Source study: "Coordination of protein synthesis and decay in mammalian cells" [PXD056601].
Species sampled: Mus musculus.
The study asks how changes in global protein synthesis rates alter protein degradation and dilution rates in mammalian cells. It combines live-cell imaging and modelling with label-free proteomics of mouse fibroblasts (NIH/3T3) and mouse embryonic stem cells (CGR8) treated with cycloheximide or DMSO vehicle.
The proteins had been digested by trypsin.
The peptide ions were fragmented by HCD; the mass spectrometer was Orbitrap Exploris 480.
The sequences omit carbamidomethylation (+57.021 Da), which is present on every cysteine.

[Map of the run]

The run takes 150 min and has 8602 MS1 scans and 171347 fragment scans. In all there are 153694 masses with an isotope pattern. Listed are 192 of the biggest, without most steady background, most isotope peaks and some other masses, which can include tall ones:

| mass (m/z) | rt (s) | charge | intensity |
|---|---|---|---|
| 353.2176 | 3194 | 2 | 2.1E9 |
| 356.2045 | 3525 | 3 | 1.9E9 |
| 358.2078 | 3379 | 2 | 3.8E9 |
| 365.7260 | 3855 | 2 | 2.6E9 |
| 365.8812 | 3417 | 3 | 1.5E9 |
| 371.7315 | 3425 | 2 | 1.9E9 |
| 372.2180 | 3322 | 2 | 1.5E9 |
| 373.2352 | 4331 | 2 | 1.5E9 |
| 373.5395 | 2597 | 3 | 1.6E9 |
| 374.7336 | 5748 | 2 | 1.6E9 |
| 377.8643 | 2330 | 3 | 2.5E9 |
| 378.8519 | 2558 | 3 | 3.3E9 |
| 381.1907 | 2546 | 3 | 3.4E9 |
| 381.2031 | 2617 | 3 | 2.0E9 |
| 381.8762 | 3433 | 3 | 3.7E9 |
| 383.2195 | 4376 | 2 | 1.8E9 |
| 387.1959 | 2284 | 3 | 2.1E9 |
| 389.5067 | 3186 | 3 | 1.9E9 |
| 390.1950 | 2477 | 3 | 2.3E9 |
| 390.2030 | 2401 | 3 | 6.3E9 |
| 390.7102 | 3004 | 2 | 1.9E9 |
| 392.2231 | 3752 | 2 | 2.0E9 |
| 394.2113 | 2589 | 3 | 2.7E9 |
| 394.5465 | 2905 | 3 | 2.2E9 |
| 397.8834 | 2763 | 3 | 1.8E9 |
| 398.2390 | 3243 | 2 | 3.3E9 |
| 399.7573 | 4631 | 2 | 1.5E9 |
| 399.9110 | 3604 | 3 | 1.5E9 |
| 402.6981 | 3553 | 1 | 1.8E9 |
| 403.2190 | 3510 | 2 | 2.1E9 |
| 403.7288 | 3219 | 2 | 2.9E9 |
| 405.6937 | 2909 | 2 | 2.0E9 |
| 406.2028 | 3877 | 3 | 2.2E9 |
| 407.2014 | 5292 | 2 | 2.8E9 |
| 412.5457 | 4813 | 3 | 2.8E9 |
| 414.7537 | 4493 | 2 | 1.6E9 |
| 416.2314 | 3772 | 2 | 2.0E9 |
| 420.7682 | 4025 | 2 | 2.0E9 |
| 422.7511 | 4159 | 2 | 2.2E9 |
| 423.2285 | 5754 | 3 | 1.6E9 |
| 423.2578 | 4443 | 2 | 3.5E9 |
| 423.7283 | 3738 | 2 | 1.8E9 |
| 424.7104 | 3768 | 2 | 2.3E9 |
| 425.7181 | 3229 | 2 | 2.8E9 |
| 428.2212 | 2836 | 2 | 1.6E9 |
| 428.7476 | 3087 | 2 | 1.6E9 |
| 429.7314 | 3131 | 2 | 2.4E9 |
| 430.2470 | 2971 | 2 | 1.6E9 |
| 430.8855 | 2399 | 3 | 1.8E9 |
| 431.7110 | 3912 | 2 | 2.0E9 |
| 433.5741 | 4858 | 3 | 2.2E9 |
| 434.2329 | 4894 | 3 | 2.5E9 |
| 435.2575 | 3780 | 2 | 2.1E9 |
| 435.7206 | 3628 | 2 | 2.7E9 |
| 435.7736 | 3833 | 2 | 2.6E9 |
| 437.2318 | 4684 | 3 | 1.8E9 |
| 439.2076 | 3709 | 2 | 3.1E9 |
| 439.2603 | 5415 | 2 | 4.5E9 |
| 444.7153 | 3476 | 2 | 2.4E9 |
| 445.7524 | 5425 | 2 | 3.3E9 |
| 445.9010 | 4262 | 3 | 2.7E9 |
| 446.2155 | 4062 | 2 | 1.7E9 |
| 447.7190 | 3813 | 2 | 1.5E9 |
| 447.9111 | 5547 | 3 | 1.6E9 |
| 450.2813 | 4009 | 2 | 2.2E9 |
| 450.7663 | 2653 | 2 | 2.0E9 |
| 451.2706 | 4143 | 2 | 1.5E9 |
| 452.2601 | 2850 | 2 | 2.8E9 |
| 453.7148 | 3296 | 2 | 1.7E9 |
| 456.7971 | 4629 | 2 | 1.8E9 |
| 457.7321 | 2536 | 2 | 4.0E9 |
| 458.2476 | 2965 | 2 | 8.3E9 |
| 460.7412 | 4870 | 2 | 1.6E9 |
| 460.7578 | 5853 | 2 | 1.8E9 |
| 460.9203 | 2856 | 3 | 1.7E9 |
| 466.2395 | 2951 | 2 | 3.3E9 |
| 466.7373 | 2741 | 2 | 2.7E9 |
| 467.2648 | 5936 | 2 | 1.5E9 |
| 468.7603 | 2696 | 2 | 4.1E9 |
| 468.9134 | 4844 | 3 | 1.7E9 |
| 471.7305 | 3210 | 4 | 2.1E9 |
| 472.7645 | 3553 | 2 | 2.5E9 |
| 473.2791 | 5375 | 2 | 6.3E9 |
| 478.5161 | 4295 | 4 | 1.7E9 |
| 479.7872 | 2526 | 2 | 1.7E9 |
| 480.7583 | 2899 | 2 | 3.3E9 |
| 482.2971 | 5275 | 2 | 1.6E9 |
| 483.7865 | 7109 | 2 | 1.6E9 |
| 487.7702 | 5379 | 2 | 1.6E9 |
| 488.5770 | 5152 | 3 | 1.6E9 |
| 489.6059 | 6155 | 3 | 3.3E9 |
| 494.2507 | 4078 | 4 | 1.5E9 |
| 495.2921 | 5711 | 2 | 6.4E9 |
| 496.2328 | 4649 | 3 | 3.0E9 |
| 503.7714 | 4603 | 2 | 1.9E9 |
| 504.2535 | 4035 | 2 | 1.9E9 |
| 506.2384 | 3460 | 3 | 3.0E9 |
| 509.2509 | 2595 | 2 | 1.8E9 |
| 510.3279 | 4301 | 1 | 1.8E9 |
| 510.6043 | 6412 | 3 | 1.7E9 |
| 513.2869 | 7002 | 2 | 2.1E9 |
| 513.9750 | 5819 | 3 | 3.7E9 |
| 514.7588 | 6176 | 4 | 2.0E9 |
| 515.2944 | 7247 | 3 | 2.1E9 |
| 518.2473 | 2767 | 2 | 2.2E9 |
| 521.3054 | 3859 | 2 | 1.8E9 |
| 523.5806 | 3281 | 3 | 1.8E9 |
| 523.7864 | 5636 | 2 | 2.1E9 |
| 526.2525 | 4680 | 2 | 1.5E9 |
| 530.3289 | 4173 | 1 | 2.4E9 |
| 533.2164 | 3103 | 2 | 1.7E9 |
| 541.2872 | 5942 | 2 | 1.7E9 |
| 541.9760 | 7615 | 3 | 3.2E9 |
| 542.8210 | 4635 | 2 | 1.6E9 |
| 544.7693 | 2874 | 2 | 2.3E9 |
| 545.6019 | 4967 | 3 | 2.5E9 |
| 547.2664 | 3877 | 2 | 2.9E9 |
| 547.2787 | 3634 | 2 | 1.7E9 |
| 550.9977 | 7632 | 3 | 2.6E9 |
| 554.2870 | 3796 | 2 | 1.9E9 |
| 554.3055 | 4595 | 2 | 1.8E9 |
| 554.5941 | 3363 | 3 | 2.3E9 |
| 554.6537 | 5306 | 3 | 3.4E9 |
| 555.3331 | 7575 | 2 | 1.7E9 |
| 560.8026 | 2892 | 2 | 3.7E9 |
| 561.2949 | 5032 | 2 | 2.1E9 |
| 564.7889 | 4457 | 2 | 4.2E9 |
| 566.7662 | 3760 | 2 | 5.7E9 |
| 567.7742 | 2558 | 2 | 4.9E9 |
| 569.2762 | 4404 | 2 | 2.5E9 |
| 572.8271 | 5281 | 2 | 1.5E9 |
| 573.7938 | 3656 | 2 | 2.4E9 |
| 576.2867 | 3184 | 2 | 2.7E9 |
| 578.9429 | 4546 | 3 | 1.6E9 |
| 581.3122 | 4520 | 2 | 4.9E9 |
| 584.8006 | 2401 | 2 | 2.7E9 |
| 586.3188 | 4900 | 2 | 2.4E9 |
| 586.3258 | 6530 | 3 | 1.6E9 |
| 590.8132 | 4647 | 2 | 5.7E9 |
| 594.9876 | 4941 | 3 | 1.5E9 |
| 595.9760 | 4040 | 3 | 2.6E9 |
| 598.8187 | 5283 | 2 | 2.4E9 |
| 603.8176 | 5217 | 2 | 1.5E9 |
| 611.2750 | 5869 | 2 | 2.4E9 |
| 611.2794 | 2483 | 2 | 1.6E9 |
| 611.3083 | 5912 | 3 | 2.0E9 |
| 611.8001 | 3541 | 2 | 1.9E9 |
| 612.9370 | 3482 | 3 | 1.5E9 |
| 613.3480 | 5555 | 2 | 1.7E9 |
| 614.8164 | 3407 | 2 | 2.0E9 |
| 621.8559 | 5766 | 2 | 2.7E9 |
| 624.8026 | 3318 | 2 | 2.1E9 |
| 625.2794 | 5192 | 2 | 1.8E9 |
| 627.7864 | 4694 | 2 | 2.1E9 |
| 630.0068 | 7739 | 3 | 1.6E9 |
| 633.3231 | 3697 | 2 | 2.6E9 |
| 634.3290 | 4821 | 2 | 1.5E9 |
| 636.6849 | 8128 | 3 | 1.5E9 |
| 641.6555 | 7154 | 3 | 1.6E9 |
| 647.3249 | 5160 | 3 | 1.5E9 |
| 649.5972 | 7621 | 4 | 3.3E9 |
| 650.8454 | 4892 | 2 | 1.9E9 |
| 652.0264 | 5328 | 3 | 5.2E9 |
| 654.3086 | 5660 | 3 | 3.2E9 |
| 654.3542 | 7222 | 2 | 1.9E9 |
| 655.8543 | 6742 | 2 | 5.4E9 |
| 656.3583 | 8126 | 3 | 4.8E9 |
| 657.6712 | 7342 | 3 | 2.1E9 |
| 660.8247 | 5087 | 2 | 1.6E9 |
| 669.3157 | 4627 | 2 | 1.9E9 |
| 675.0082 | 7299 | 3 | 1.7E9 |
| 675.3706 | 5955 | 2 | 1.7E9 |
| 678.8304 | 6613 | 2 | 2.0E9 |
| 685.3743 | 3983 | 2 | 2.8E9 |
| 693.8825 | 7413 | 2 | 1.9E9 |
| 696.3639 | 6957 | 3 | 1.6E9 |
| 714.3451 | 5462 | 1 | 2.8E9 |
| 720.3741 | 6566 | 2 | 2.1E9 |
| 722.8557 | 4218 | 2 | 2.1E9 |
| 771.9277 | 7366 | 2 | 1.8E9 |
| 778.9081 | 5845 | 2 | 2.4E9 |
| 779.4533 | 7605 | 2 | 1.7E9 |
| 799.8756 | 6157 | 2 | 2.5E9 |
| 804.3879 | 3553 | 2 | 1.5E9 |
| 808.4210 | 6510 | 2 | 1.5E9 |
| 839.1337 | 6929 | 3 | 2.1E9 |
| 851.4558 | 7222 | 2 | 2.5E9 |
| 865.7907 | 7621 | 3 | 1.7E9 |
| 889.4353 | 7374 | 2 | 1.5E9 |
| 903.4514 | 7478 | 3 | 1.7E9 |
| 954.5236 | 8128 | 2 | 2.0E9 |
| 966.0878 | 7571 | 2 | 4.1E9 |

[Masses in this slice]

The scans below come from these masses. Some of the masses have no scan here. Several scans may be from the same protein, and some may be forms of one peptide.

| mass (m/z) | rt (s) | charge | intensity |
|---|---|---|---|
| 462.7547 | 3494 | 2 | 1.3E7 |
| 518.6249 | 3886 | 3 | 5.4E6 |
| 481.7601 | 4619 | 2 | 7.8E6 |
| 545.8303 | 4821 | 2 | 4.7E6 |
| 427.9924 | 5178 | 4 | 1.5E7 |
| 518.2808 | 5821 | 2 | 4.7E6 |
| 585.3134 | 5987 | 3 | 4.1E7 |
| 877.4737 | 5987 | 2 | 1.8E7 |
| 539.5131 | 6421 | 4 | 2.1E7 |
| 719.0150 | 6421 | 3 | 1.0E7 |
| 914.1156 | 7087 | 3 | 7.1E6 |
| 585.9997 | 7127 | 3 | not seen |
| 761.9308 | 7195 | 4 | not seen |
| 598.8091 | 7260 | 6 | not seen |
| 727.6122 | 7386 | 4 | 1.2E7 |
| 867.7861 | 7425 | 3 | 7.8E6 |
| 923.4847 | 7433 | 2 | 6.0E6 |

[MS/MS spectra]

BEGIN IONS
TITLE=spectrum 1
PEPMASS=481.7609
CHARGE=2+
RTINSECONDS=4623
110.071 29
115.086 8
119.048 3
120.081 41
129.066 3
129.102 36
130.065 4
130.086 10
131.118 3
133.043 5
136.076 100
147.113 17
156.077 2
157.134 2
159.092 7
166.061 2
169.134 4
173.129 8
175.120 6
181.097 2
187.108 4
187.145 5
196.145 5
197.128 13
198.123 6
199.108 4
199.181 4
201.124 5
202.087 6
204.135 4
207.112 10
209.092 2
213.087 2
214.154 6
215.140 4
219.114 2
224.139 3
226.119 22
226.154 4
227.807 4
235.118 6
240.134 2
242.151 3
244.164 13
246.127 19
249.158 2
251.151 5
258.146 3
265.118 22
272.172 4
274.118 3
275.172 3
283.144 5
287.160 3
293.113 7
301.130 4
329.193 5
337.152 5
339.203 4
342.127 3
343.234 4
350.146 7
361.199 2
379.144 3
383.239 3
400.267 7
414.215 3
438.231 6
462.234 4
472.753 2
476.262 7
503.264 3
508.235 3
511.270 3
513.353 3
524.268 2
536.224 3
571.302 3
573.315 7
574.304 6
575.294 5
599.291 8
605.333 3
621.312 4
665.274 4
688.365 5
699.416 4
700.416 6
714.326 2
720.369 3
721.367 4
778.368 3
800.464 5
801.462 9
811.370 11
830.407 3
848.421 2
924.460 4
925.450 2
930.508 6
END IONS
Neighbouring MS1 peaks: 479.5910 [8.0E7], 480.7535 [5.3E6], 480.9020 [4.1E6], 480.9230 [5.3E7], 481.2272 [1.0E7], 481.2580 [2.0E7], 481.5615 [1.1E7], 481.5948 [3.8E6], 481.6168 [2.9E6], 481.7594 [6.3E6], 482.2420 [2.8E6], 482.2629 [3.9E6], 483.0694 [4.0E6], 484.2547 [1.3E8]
Peptide: QLFACVPK
ID confidence: very strong, 99%
Other contenders: n/a
Peak labels:
F immonium: 120.081
y1-H2O: 129.102
y1-NH3: 130.086
C(cam) immonium: 133.043
y1: 147.113
a2: 214.154
b2-H2O: 224.139
y2-H2O: 226.154
b2: 242.151
y2: 244.164
y3: 343.234
parent-H2O++: 472.753
y4: 503.264
y5: 574.304
y6: 721.367
Probably co-isolated: LSFYETGEIPRK, charge 3, m/z 480.59; its peaks: b2 201.124, y3 400.267, y4 513.353, y6 699.416, y7 800.464

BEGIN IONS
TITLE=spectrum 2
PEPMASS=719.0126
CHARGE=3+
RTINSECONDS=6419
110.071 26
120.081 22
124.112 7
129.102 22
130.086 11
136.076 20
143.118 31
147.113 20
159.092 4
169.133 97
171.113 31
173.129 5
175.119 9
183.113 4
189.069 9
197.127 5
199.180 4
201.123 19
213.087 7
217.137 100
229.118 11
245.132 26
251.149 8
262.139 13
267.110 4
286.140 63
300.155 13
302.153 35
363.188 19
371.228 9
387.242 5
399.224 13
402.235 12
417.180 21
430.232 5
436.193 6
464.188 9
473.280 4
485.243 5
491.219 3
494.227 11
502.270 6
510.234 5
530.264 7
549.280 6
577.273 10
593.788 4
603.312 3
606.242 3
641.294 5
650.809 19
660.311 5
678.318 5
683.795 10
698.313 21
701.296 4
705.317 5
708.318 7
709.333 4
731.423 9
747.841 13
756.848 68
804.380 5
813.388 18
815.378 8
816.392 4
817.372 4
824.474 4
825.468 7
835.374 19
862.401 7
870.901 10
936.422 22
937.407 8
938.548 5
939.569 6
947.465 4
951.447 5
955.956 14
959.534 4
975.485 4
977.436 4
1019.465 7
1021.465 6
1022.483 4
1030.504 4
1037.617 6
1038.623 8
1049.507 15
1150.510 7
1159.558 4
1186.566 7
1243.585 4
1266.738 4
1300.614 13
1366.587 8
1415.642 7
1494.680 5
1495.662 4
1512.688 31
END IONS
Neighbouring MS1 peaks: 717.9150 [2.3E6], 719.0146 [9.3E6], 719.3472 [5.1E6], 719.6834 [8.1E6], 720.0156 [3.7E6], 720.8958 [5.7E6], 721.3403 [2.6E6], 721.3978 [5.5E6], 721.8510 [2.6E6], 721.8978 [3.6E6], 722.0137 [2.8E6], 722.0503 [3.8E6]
Peptide: IMGLDLPDGGHLTHGFMTDK
ID confidence: very strong, 99%
Other contenders: n/a
Peak labels:
H immonium: 110.071
F immonium: 120.081
y1-H2O: 129.102
y1-NH3: 130.086
int(GL-CO): 143.118
y1: 147.113
int(GL): 171.113
int(MG): 189.069
int(LD-CO): 201.123
int(PD): 213.087
a2: 217.137
int(LD): 229.118
b2: 245.132
int(HL): 251.149
y2: 262.139
int(GLD): 286.140
b3: 302.153
y3: 363.188
int(GLDL): 399.224
int(MGLD): 417.180
int(PDGGH): 464.188
y4: 494.227
a5: 502.270
b5: 530.264
int(PDGGHL): 577.273
y10++: 593.788
y5: 641.294
y12++: 650.809
y6: 698.313
y13++: 708.318
y14-H2O++: 747.841
y14++: 756.848
y15-H2O++: 804.380
y15++: 813.388
y7-H2O: 817.372
y7: 835.374
y16++: 870.901
y8: 936.422
y18++: 955.956
y19++: 1021.465
y9: 1049.507
y10: 1186.566
y11: 1243.585
y12: 1300.614
y13: 1415.642
y14-H2O: 1494.680
y14-NH3: 1495.662
y14: 1512.688

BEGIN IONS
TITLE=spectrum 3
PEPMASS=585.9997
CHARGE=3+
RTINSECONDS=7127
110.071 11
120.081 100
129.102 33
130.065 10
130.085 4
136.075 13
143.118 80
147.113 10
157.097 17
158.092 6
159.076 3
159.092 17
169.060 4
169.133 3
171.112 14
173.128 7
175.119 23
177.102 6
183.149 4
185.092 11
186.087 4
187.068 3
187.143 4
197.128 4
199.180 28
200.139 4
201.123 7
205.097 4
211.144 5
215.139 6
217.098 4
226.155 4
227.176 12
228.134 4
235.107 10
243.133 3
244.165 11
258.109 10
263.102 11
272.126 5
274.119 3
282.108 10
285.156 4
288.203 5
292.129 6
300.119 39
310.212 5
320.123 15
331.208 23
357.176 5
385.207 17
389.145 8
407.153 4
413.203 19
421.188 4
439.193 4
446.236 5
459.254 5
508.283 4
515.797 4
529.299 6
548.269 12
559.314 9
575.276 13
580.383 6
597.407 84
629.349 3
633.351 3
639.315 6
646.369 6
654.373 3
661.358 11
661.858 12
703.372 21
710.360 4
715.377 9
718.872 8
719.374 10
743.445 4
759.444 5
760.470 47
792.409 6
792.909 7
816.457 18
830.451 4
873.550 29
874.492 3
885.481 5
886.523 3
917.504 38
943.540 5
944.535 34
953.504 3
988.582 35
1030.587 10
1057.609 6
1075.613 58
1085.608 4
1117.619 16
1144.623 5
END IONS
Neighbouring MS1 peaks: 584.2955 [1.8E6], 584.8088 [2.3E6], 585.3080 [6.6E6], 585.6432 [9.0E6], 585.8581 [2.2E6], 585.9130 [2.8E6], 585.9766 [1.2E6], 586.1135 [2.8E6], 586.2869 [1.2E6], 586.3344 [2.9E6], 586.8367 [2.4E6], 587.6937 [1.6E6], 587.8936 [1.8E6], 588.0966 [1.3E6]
Peptide: NASILLEELDLEKLR
ID confidence: strong, 90%
Other contenders: n/a
Peak labels:
a2: 158.092
b2-NH3: 169.060
y1: 175.119
b2: 186.087
y3-NH3++: 200.139
y2: 288.203
y8++: 508.283
y10++: 629.349
y7: 886.523
y9: 1144.623
Probably co-isolated: KGTELWLGVDALGLNIYEHDDKLTPK, charge 5, m/z 585.92; its peaks: y1 147.113, y2 244.165, b5 529.299, b6 715.377, b8 885.481, y8 953.504

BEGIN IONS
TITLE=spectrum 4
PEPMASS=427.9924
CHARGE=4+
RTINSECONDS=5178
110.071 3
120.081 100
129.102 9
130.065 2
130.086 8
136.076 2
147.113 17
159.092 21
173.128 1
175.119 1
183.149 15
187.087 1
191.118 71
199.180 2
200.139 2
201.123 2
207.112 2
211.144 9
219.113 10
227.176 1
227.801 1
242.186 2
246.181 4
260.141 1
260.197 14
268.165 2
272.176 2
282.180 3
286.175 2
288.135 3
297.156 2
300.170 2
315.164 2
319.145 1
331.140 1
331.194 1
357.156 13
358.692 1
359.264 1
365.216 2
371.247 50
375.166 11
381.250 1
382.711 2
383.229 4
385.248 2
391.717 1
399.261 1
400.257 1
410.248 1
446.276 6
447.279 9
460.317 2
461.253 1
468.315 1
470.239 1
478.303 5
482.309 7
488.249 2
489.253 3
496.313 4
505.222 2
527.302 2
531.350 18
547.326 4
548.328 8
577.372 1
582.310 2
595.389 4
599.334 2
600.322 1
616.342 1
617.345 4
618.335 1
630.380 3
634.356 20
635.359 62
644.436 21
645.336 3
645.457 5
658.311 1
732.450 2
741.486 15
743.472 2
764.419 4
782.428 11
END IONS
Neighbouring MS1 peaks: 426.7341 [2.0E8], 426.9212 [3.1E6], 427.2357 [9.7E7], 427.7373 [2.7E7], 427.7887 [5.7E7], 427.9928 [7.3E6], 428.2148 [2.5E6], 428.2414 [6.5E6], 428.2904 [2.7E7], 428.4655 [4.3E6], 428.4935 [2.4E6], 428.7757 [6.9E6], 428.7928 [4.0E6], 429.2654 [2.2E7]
Peptide: VTNILDPSHHIPPLR
ID confidence: strong, 90%
Other contenders: n/a
Peak labels:
H immonium: 110.071
a2: 173.128
y1: 175.119
b2: 201.123
b3-H2O: 297.156
b3: 315.164
y4: 482.309
b9++: 489.253
y9++: 527.302
y5: 595.389
y6: 732.450
Probably co-isolated: LPLATIVK, charge 2, m/z 427.79; its peaks: y1 147.113, b2 211.144, y2 246.181, y3 359.264, b5 496.313, y5 531.350, y6 644.436, y7 741.486

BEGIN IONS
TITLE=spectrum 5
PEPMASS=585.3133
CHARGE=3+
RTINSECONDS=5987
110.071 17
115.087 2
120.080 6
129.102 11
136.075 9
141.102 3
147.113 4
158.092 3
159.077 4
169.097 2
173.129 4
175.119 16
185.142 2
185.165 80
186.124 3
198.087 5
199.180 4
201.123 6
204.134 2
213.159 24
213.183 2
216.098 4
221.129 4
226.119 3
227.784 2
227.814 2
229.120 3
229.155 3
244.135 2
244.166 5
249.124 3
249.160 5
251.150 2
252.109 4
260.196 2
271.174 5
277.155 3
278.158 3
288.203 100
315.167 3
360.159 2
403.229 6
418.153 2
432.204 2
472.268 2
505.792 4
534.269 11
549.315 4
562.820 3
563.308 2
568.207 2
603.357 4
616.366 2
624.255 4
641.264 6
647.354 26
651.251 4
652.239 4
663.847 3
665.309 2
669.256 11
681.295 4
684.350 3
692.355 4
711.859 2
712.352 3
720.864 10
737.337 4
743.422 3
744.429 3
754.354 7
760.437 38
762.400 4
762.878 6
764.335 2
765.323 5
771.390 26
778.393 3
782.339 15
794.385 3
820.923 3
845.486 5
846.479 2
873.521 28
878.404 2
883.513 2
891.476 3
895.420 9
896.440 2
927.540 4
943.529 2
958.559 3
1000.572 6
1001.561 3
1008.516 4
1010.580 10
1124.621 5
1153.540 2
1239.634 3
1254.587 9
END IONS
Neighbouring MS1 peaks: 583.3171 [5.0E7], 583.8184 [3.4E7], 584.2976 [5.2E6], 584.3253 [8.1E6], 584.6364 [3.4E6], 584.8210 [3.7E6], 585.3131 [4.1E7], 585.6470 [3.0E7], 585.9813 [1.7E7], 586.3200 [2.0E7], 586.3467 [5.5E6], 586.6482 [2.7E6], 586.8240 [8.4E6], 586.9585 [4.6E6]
Peptide: IVTGGSDNHLILMDLR
ID confidence: very strong, 99%
Other contenders: n/a
Peak labels:
H immonium: 110.071
y1-NH3: 158.092
int(TG): 159.077
int(VT-CO): 173.129
y1: 175.119
a2: 185.165
int(TGG-H2O): 198.087
int(VT): 201.123
b2: 213.159
int(TGG): 216.098
int(DL): 229.120
int(HL): 251.150
int(NH): 252.109
y2-NH3: 271.174
y2: 288.203
int(VTGG): 315.167
int(LMD): 360.159
y3: 403.229
b9-H2O++: 432.204
y8++: 505.792
y4: 534.269
y9++: 562.820
y5: 647.354
y11++: 663.847
y12++: 692.355
y13-H2O++: 711.859
y13-NH3++: 712.352
y13++: 720.864
y6: 760.437
y14-NH3++: 762.878
y14++: 771.390
y15++: 820.923
y7: 873.521
y8: 1010.580
y9: 1124.621

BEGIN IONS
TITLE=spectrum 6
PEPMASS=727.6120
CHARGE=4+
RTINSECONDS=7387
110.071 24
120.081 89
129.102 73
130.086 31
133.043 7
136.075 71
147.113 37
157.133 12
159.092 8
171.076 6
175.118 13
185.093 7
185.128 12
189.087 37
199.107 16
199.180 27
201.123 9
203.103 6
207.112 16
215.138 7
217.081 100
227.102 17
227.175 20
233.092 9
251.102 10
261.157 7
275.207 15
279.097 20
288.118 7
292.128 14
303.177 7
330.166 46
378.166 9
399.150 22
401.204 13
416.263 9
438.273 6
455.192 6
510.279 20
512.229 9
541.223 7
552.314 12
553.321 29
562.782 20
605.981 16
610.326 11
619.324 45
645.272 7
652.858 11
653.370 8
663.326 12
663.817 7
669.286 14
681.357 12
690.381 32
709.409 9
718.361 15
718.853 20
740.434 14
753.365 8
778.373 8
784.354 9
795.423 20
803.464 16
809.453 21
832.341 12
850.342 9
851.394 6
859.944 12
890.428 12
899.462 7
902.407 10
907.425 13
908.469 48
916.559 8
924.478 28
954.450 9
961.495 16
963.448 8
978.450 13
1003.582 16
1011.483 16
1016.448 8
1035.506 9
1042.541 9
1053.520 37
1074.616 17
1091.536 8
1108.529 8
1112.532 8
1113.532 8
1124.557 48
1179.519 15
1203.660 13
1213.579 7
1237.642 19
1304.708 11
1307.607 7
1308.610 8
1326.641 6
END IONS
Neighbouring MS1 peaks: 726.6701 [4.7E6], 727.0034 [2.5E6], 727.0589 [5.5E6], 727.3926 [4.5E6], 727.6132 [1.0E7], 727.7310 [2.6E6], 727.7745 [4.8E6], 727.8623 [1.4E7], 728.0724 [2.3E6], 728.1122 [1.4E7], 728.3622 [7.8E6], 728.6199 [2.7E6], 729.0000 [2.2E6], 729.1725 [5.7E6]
Peptide: YDVYQYFLPEGDLTEASLLHHLQR
ID confidence: very strong, 99%
Other contenders: n/a
Peak labels:
H immonium: 110.071
F immonium: 120.081
Y immonium: 136.075
y1: 175.118
a2: 251.102
b2: 279.097
int(EAS): 288.118
y2: 303.177
int(DLT): 330.166
b3: 378.166
int(PEGD): 399.150
int(EASL): 401.204
y3: 416.263
int(YQY): 455.192
b4: 541.223
y4: 553.321
y16+++: 605.981
y11++: 652.858
b5: 669.286
y5: 690.381
y14++: 795.423
y6: 803.464
b6: 832.341
y15++: 859.944
y16-H2O++: 899.462
y16++: 908.469
y7: 916.559
y8: 1003.582
y9: 1074.616
y10: 1203.660
y11: 1304.708
Probably co-isolated: ILATGANVILTTGGIDDMYLK, charge 3, m/z 727.06; its peaks: y1 147.113, b2 227.175, b8 740.434, y6 784.354, y9 1011.483, y10 1112.532, y11 1213.579

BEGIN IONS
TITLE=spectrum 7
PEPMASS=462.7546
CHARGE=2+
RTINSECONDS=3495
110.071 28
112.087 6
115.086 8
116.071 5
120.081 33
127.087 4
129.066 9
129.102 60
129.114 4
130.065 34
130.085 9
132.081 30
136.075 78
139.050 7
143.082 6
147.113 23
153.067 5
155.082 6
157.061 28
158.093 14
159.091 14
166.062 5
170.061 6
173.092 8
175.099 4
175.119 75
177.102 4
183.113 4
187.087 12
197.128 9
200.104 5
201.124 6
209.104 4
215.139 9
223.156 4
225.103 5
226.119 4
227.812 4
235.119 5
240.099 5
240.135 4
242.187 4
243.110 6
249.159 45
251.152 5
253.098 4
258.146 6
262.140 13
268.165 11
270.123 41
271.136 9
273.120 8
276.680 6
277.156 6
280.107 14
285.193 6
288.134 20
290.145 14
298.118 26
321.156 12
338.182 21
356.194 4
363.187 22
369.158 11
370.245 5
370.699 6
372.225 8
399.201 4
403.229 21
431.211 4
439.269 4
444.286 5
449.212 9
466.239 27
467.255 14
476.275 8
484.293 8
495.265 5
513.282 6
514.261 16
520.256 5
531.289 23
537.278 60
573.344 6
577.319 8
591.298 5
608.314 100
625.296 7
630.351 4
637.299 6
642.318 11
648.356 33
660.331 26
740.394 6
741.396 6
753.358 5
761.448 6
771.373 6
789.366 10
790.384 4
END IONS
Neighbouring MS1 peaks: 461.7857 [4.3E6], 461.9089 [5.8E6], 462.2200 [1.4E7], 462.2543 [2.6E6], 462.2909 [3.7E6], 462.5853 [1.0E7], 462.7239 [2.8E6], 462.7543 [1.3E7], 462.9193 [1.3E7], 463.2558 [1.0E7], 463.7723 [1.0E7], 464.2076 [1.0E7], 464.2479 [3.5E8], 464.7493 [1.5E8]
Peptide: YIATITDK
ID confidence: very strong, 99%
Other contenders: n/a
Peak labels:
y1-H2O: 129.102
y1-NH3: 130.085
Y immonium: 136.075
y1: 147.113
a2: 249.159
y2: 262.140
b2: 277.156
y3: 363.187
y7-H2O++: 372.225
y4: 476.275
y5: 577.319
y6-H2O: 630.351
y6: 648.356
y7: 761.448
Probably co-isolated: LKQNLEEQLDR, charge 3, m/z 462.58; its peaks: y1 175.119, b2 242.187, y2 290.145, b3 370.245, y3 403.229, y4 531.289, y5 660.331

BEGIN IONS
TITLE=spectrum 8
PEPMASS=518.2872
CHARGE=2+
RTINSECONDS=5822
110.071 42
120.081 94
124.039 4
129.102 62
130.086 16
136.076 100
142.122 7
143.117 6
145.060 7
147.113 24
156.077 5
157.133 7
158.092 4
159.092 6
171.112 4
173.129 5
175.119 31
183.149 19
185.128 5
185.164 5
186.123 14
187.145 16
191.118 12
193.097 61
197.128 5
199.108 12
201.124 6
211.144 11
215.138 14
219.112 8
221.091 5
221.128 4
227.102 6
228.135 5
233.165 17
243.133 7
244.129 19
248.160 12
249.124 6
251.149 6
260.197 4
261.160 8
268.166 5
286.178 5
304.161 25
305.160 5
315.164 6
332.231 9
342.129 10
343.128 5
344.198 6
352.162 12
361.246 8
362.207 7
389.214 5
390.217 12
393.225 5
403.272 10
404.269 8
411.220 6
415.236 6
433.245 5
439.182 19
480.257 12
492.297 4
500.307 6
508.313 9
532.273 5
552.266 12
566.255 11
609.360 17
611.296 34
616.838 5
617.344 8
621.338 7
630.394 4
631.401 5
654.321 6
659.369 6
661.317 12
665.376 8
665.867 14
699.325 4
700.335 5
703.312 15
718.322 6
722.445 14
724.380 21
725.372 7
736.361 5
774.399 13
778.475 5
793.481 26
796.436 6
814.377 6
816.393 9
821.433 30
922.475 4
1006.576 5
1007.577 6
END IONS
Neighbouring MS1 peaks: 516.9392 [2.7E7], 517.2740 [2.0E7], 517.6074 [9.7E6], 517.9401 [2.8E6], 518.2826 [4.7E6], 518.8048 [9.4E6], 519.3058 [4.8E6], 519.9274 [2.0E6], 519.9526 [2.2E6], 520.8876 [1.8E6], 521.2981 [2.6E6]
Peptide: ITPLMSAFR
ID confidence: very strong, 98%
Other contenders: n/a
Peak labels:
F immonium: 120.081
y1-NH3: 158.092
y1: 175.119
a2: 187.145
b2-H2O: 197.128
b2: 215.138
y2-NH3: 305.160
y3: 393.225
y7++: 411.220
y4: 480.257
y5: 611.296
y6: 724.380
y7: 821.433
y8: 922.475
Probably co-isolated: SGVAITFLTK, charge 2, m/z 518.80; its peaks: b2 145.060, y1 147.113, b3 244.129, y2 248.160, b4 315.164, y3 361.246, y4 508.313, y5 609.360, y6 722.445, y7 793.481

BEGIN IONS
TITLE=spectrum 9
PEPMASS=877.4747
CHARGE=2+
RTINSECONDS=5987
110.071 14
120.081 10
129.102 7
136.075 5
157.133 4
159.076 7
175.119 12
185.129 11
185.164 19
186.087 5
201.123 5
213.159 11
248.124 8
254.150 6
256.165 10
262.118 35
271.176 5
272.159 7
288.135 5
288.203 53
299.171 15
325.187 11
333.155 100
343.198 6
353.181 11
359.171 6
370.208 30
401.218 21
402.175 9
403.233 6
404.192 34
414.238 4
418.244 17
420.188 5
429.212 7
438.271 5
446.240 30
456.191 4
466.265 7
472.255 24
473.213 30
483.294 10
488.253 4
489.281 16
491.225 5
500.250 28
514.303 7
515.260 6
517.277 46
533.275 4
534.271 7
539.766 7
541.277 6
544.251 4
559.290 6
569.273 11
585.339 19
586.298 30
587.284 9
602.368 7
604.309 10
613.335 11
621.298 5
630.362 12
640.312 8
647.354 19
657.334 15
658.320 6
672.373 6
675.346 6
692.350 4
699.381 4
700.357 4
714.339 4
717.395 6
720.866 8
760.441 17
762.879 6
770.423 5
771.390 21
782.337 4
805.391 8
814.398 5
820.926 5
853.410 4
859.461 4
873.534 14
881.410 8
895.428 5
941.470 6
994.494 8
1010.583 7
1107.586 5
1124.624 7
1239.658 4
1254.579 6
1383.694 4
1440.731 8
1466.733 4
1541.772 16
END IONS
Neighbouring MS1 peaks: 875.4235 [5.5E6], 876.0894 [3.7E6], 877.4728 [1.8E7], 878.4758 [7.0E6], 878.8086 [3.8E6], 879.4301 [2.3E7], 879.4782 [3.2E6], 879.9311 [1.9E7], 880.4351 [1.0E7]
Same neutral mass as scan 5, at another charge and at about the same time. Shared peaks include that scan's y5, y6, y8, y9, y12++, y13++, y14++ and y15++.
Peptide: IVTGGSDNHLILMDLR
ID confidence: strong, 90%
Other contenders: n/a
Peak labels:
H immonium: 110.071
y1: 175.119
a2: 185.164
b2: 213.159
y2-NH3: 271.176
y2: 288.203
y3: 403.233
y4: 534.271
y5: 647.354
y12++: 692.350
y13++: 720.866
y6: 760.441
y14-NH3++: 762.879
y14++: 771.390
y15++: 820.926
b9: 881.410
b10: 994.494
y8: 1010.583
b11: 1107.586
y9: 1124.624
y10: 1239.658
y12: 1383.694
y13: 1440.731
b14: 1466.733
y14: 1541.772

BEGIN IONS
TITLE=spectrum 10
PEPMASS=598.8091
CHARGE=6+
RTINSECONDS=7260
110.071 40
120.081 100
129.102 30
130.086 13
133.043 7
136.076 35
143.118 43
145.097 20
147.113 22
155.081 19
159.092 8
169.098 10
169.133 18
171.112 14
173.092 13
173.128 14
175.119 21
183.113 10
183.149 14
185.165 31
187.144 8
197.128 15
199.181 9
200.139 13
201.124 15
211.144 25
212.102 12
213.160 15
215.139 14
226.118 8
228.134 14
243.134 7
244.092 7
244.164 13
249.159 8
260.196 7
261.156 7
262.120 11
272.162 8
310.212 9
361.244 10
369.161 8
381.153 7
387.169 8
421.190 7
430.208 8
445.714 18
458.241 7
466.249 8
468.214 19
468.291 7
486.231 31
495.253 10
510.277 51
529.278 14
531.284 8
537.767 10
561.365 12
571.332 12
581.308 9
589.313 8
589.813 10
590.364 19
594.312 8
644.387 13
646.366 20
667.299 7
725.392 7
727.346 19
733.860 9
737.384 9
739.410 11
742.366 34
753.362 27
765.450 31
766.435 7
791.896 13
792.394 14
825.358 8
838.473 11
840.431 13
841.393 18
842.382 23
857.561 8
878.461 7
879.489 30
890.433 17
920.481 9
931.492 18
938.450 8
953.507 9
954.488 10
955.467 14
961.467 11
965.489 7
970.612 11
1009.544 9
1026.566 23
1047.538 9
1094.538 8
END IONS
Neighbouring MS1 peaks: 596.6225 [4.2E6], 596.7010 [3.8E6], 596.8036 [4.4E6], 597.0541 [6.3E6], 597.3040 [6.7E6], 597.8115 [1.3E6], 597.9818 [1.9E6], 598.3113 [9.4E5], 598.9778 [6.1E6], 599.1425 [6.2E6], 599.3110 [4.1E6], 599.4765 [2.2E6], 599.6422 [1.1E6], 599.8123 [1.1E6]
Peptide: ATANNDHTVVSLACAGGHLAVVELLLAHGADPTHR
ID confidence: strong, 90%
Other contenders: n/a
Peak labels:
H immonium: 110.071
C(cam) immonium: 133.043
a2: 145.097
b2-H2O: 155.081
b2: 173.092
y1: 175.119
b3-H2O: 226.118
y8++: 445.714
y4: 510.277
y10++: 537.767
y11++: 594.312
y7: 753.362
b8: 825.358
y8: 890.433
y9: 961.467
Probably co-isolated: GIFNGFSITLK, charge 2, m/z 598.84; its peaks: y1 147.113, b2 171.112, y2 260.196, y3 361.244, y7 765.450, y8 879.489, y9 1026.566

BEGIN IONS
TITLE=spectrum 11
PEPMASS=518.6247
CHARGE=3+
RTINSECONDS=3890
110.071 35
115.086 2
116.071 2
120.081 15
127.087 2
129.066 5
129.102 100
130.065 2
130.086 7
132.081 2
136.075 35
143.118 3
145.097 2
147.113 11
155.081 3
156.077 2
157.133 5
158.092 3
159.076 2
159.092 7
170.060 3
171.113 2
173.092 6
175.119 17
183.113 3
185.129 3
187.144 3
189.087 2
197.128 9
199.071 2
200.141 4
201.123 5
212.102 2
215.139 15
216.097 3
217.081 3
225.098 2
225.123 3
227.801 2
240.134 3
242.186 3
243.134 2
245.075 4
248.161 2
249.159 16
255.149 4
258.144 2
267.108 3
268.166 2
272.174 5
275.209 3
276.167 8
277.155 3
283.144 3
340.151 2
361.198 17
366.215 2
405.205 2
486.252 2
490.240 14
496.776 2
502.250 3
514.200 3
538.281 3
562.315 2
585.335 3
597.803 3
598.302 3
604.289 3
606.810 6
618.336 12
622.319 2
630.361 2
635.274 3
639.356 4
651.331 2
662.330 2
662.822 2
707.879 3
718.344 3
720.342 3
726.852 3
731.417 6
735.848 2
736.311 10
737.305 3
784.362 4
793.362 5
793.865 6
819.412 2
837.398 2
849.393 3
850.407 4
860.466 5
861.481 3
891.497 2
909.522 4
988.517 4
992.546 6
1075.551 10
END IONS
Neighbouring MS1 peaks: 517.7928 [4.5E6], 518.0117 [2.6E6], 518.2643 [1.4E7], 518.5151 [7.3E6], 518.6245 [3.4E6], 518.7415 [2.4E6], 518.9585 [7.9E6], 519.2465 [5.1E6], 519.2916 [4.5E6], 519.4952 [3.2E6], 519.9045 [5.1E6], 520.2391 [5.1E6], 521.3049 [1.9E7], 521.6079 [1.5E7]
Relative to scan 7, this peptide measures about 629.36 Da heavier. Recurring here: that scan's b2 and y1. Moved by the same mass: that scan's y2 to 891.497 (y7 here), y3 to 992.546 (y8 here).
Peptide: YIATITDKEMLKK
ID confidence: strong, 90%
Other contenders: n/a
Peak labels:
y1-H2O: 129.102
y1-NH3: 130.086
Y immonium: 136.075
y1: 147.113
a2: 249.159
y2: 275.209
b2: 277.155
y8++: 496.776
y5-H2O: 630.361
y11++: 639.356
y7: 891.497
y8: 992.546
Probably co-isolated: LKELDEEHSQELKEWR, charge 4, m/z 518.01; its peaks: y1 175.119, b2 242.186, y2 361.198, y3 490.240, y4 618.336, y5 731.417, y6 860.466, y7 988.517, y8 1075.551

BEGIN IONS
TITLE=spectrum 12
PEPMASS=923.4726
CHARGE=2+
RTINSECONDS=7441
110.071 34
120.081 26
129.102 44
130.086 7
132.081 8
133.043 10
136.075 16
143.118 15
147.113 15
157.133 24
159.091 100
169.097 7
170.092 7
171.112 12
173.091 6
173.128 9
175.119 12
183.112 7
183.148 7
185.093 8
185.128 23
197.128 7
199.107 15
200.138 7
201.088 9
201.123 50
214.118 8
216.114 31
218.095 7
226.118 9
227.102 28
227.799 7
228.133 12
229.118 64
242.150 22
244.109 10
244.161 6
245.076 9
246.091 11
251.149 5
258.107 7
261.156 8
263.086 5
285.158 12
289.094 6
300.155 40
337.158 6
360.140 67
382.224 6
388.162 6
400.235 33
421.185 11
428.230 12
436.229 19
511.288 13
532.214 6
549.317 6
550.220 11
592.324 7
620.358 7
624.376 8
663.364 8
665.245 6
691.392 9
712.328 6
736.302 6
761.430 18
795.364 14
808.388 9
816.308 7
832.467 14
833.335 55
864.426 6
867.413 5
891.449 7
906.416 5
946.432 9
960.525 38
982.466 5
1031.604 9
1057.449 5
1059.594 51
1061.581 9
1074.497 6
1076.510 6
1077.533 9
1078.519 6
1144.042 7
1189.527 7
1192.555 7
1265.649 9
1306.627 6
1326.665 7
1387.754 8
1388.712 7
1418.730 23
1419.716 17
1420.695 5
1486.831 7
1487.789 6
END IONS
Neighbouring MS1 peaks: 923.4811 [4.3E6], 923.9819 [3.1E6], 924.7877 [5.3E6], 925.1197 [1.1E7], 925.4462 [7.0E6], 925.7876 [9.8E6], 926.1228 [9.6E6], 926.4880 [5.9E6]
Peptide: ALGWPSLAAAIHAQVPED
ID confidence: strong, 90%
Other contenders: n/a
Peak labels:
H immonium: 110.071
a2: 157.133
W immonium: 159.091
b2: 185.128
int(AAA): 214.118
b3: 242.150
y2-H2O: 245.076
y2: 263.086
y3: 360.140
a4: 400.235
b4: 428.230
int(HAQV): 436.229
int(PSLAAA): 511.288
y7: 795.364
b14: 1387.754
y14: 1418.730
b15: 1486.831

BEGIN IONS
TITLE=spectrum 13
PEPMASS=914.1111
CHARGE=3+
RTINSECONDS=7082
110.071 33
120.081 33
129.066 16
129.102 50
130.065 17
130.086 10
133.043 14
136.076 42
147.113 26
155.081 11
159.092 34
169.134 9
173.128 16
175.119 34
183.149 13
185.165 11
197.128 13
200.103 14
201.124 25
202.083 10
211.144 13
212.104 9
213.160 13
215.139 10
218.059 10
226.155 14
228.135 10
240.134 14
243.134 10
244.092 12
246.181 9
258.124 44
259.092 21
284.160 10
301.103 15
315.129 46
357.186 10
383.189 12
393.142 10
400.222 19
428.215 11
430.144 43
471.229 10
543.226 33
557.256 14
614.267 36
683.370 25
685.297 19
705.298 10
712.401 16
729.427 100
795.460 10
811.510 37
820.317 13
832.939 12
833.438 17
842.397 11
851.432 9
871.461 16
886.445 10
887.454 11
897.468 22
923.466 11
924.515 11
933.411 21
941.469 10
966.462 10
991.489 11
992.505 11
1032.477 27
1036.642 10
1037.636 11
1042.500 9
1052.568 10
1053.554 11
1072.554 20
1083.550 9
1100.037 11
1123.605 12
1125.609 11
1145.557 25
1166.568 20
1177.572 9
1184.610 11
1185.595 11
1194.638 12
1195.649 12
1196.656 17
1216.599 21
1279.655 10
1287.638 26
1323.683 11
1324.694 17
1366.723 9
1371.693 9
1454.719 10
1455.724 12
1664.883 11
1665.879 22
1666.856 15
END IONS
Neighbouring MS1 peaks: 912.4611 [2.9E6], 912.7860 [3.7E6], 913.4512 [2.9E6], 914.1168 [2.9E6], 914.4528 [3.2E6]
Peptide: AGADIELGCSTPLMEAAQEGHLELVK as its M+1 isotope
ID confidence: strong, 85%
Other contenders: n/a
Peak labels:
H immonium: 110.071
b2: 129.066
y1-H2O: 129.102
y1-NH3: 130.086
C(cam) immonium: 133.043
y1: 147.113
b3: 200.103
y2: 246.181
b4: 315.129
a5: 400.222
b5: 428.215
b6: 557.256
y7: 795.460
y15++: 832.939
y15++ isotope: 833.438
y8: 924.515
y9: 1052.568
y10: 1123.605
y11: 1194.638
y11 isotope: 1195.649
y11 2nd isotope: 1196.656
y12: 1323.683
y12 isotope: 1324.694
y13: 1454.719
y13 isotope: 1455.724
y15: 1664.883
y15 isotope: 1665.879

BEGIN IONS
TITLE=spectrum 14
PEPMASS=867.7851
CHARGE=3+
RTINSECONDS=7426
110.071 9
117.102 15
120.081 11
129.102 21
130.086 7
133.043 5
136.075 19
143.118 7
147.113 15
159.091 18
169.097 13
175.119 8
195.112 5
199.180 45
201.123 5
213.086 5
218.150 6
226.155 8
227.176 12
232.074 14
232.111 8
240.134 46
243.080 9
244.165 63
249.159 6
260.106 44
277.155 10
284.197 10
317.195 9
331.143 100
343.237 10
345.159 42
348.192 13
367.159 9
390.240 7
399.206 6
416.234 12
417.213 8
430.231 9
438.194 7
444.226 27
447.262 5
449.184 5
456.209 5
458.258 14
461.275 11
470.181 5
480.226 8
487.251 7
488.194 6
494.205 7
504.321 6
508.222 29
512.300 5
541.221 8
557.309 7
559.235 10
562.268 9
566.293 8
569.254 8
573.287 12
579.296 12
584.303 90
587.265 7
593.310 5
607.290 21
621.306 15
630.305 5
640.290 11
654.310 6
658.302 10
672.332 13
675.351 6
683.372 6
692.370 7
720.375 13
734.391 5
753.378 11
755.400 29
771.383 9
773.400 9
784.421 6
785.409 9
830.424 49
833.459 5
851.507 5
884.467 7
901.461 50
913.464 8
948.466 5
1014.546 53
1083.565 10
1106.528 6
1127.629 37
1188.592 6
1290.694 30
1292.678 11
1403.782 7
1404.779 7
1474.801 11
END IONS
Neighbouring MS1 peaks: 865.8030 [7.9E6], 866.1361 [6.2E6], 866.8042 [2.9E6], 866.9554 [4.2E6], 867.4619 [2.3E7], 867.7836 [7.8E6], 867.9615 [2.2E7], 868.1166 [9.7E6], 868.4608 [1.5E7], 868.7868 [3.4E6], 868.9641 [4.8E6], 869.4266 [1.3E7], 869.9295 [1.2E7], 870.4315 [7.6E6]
Peptide: LIGATGSFSHFTLWGLETVPGPDAK
ID confidence: very strong, 99%
Other contenders: n/a
Peak labels:
H immonium: 110.071
F immonium: 120.081
y1-H2O: 129.102
y1-NH3: 130.086
y1: 147.113
W immonium: 159.091
a2: 199.180
y2-NH3: 201.123
y2: 218.150
b2: 227.176
b3: 284.197
y4: 430.231
y5: 487.251
y6-H2O: 566.293
y6: 584.303
y7: 683.372
y8: 784.421
y9: 913.464
y11: 1083.565
Probably co-isolated: VCALYILAGTVDDVPK, charge 2, m/z 867.46; its peaks: y2 244.165, b2 260.106, b3 331.143, y3 343.237, b4 444.226, y4 458.258, y5 573.287, b5 607.290, b6 720.375, y7 773.400, y8 830.424, b7 833.459, y9 901.461, y10 1014.546, y11 1127.629, y12 1290.694, y13 1403.782

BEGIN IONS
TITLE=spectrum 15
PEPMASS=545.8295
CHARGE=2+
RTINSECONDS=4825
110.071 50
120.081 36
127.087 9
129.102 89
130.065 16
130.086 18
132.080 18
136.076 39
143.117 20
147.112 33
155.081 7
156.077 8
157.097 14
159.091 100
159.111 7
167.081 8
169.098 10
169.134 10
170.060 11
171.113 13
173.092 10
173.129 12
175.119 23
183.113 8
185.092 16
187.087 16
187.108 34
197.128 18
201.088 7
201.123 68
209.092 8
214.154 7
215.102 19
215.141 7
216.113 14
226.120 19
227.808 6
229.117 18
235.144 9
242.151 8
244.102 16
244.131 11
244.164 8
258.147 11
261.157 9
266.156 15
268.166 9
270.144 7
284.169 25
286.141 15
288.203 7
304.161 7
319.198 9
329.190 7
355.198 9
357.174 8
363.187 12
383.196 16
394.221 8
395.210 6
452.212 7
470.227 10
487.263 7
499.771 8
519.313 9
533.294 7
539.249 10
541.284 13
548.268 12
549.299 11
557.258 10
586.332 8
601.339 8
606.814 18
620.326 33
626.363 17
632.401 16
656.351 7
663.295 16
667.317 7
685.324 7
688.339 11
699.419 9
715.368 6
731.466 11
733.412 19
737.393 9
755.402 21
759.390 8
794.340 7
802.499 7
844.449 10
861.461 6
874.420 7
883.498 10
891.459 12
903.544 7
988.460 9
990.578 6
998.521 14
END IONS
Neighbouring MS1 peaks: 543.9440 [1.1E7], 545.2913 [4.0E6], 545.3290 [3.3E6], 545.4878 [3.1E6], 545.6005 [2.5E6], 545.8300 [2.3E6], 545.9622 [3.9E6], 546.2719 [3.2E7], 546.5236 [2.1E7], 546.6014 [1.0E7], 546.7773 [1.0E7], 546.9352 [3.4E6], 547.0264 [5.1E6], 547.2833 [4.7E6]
Peptide: unknown
A peptide near this m/z would explain some peaks: SPVADSAGWVDVDKETLQHK, charge 4, m/z 546.27; its peaks: y1 147.112, b2 185.092, y2 284.169, b4 355.198, b5 470.227, b6 557.258, y5 626.363, y6 755.402, y7 883.498, y8 998.521

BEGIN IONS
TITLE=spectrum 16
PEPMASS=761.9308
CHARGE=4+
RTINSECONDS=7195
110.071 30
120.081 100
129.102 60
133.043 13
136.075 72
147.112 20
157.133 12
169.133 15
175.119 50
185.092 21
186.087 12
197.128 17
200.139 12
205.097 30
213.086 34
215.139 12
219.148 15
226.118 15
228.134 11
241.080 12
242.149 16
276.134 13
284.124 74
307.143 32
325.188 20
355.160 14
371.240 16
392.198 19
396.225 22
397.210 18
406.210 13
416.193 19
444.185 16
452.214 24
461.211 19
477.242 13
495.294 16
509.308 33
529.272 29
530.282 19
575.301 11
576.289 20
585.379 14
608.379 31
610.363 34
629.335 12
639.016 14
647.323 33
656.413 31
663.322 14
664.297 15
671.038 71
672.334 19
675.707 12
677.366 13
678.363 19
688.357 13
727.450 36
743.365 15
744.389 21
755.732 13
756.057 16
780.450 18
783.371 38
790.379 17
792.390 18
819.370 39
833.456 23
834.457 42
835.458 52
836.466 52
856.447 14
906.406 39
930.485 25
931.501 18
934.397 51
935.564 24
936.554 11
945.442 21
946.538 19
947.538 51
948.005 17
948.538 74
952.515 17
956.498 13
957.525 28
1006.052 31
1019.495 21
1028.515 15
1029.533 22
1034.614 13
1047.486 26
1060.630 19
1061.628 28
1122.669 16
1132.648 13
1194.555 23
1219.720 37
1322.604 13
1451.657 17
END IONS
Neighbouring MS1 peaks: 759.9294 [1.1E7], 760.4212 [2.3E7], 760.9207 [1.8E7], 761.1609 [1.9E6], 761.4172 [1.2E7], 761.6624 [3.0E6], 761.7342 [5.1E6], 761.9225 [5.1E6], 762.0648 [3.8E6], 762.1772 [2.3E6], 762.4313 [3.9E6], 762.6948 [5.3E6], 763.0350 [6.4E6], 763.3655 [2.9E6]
Peptide: VPVQALPMVVPPQEPDKPPANLAATLPVR
ID confidence: very strong, 99%
Other contenders: n/a
Peak labels:
a2: 169.133
y1: 175.119
b2: 197.128
int(PVQ): 325.188
int(PQE): 355.160
y3: 371.240
int(PVQA): 396.225
int(PPQE): 452.214
b5: 495.294
int(PVQAL): 509.308
y5: 585.379
b6: 608.379
y12++: 610.363
y6: 656.413
int(PPQEPD): 664.297
y19+++: 671.038
y7: 727.450
y15++: 780.450
b8: 836.466
y9-H2O: 936.554
y18-H2O++: 948.538
y18++: 957.525
y19++: 1006.052
b10: 1034.614
y11: 1122.669
y12: 1219.720
Probably co-isolated: FGANAILGVSLAVCK, charge 2, m/z 760.42; its peaks: y1 147.112, b2 205.097, b3 276.134, y2 307.143, y3 406.210, y6 677.366, y8 833.456, y9 946.538

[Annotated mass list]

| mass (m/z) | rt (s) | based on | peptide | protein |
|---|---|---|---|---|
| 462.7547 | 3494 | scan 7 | YIATITDK | Ankrd17 |
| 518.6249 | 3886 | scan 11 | YIATITDKEMLKK | Ankrd17 |
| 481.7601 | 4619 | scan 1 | QLFACVPK | a variant or close relative of Ankrd17 |
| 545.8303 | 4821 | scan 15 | unassigned | - |
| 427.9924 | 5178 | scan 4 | VTNILDPSHHIPPLR | Tm7sf3 |
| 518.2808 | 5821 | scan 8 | ITPLMSAFR | a variant or close relative of Ankrd17 |
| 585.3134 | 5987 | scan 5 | IVTGGSDNHLILMDLR | Shmt1 |
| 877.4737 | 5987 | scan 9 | IVTGGSDNHLILMDLR | Shmt1 |
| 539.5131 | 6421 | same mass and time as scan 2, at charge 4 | IMGLDLPDGGHLTHGFMTDK | Shmt1 |
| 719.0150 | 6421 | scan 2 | IMGLDLPDGGHLTHGFMTDK | Shmt1 |
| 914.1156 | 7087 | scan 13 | AGADIELGCSTPLMEAAQEGHLELVK as its M+1 isotope | Ankrd17 |
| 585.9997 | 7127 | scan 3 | NASILLEELDLEKLR | Ankrd17 |
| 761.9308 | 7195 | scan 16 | VPVQALPMVVPPQEPDKPPANLAATLPVR | Ankrd17 |
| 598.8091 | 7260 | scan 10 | ATANNDHTVVSLACAGGHLAVVELLLAHGADPTHR | a variant or close relative of Ankrd17 |
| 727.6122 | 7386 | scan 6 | YDVYQYFLPEGDLTEASLLHHLQR | Tm7sf3 |
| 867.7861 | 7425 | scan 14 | LIGATGSFSHFTLWGLETVPGPDAK | Rnaseh2c |
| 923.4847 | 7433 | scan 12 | ALGWPSLAAAIHAQVPED | Rnaseh2c |

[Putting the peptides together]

- Scans 1, 3, 7, 8, 10, 11, 13 and 16: 8 peptides of Ankyrin repeat domain-containing protein 17 (Ankrd17, Q99NH0) or of its close relatives.
- Scans 2, 5 and 9: 2 peptides of Serine hydroxymethyltransferase, cytosolic (Shmt1, P50431). These scans cover residues 132-151 and 343-358 of its 478 residues.
- Scans 4 and 6: 2 peptides of Transmembrane 7 superfamily member 3 (Tm7sf3, Q9CRG1). These scans cover residues 189-212 and 523-537 of its 565 residues.
- Scans 12 and 14: 2 peptides of Ribonuclease H2 subunit C (Rnaseh2c, Q9CQ18). These scans cover residues 121-145 and 149-166 of its 166 residues.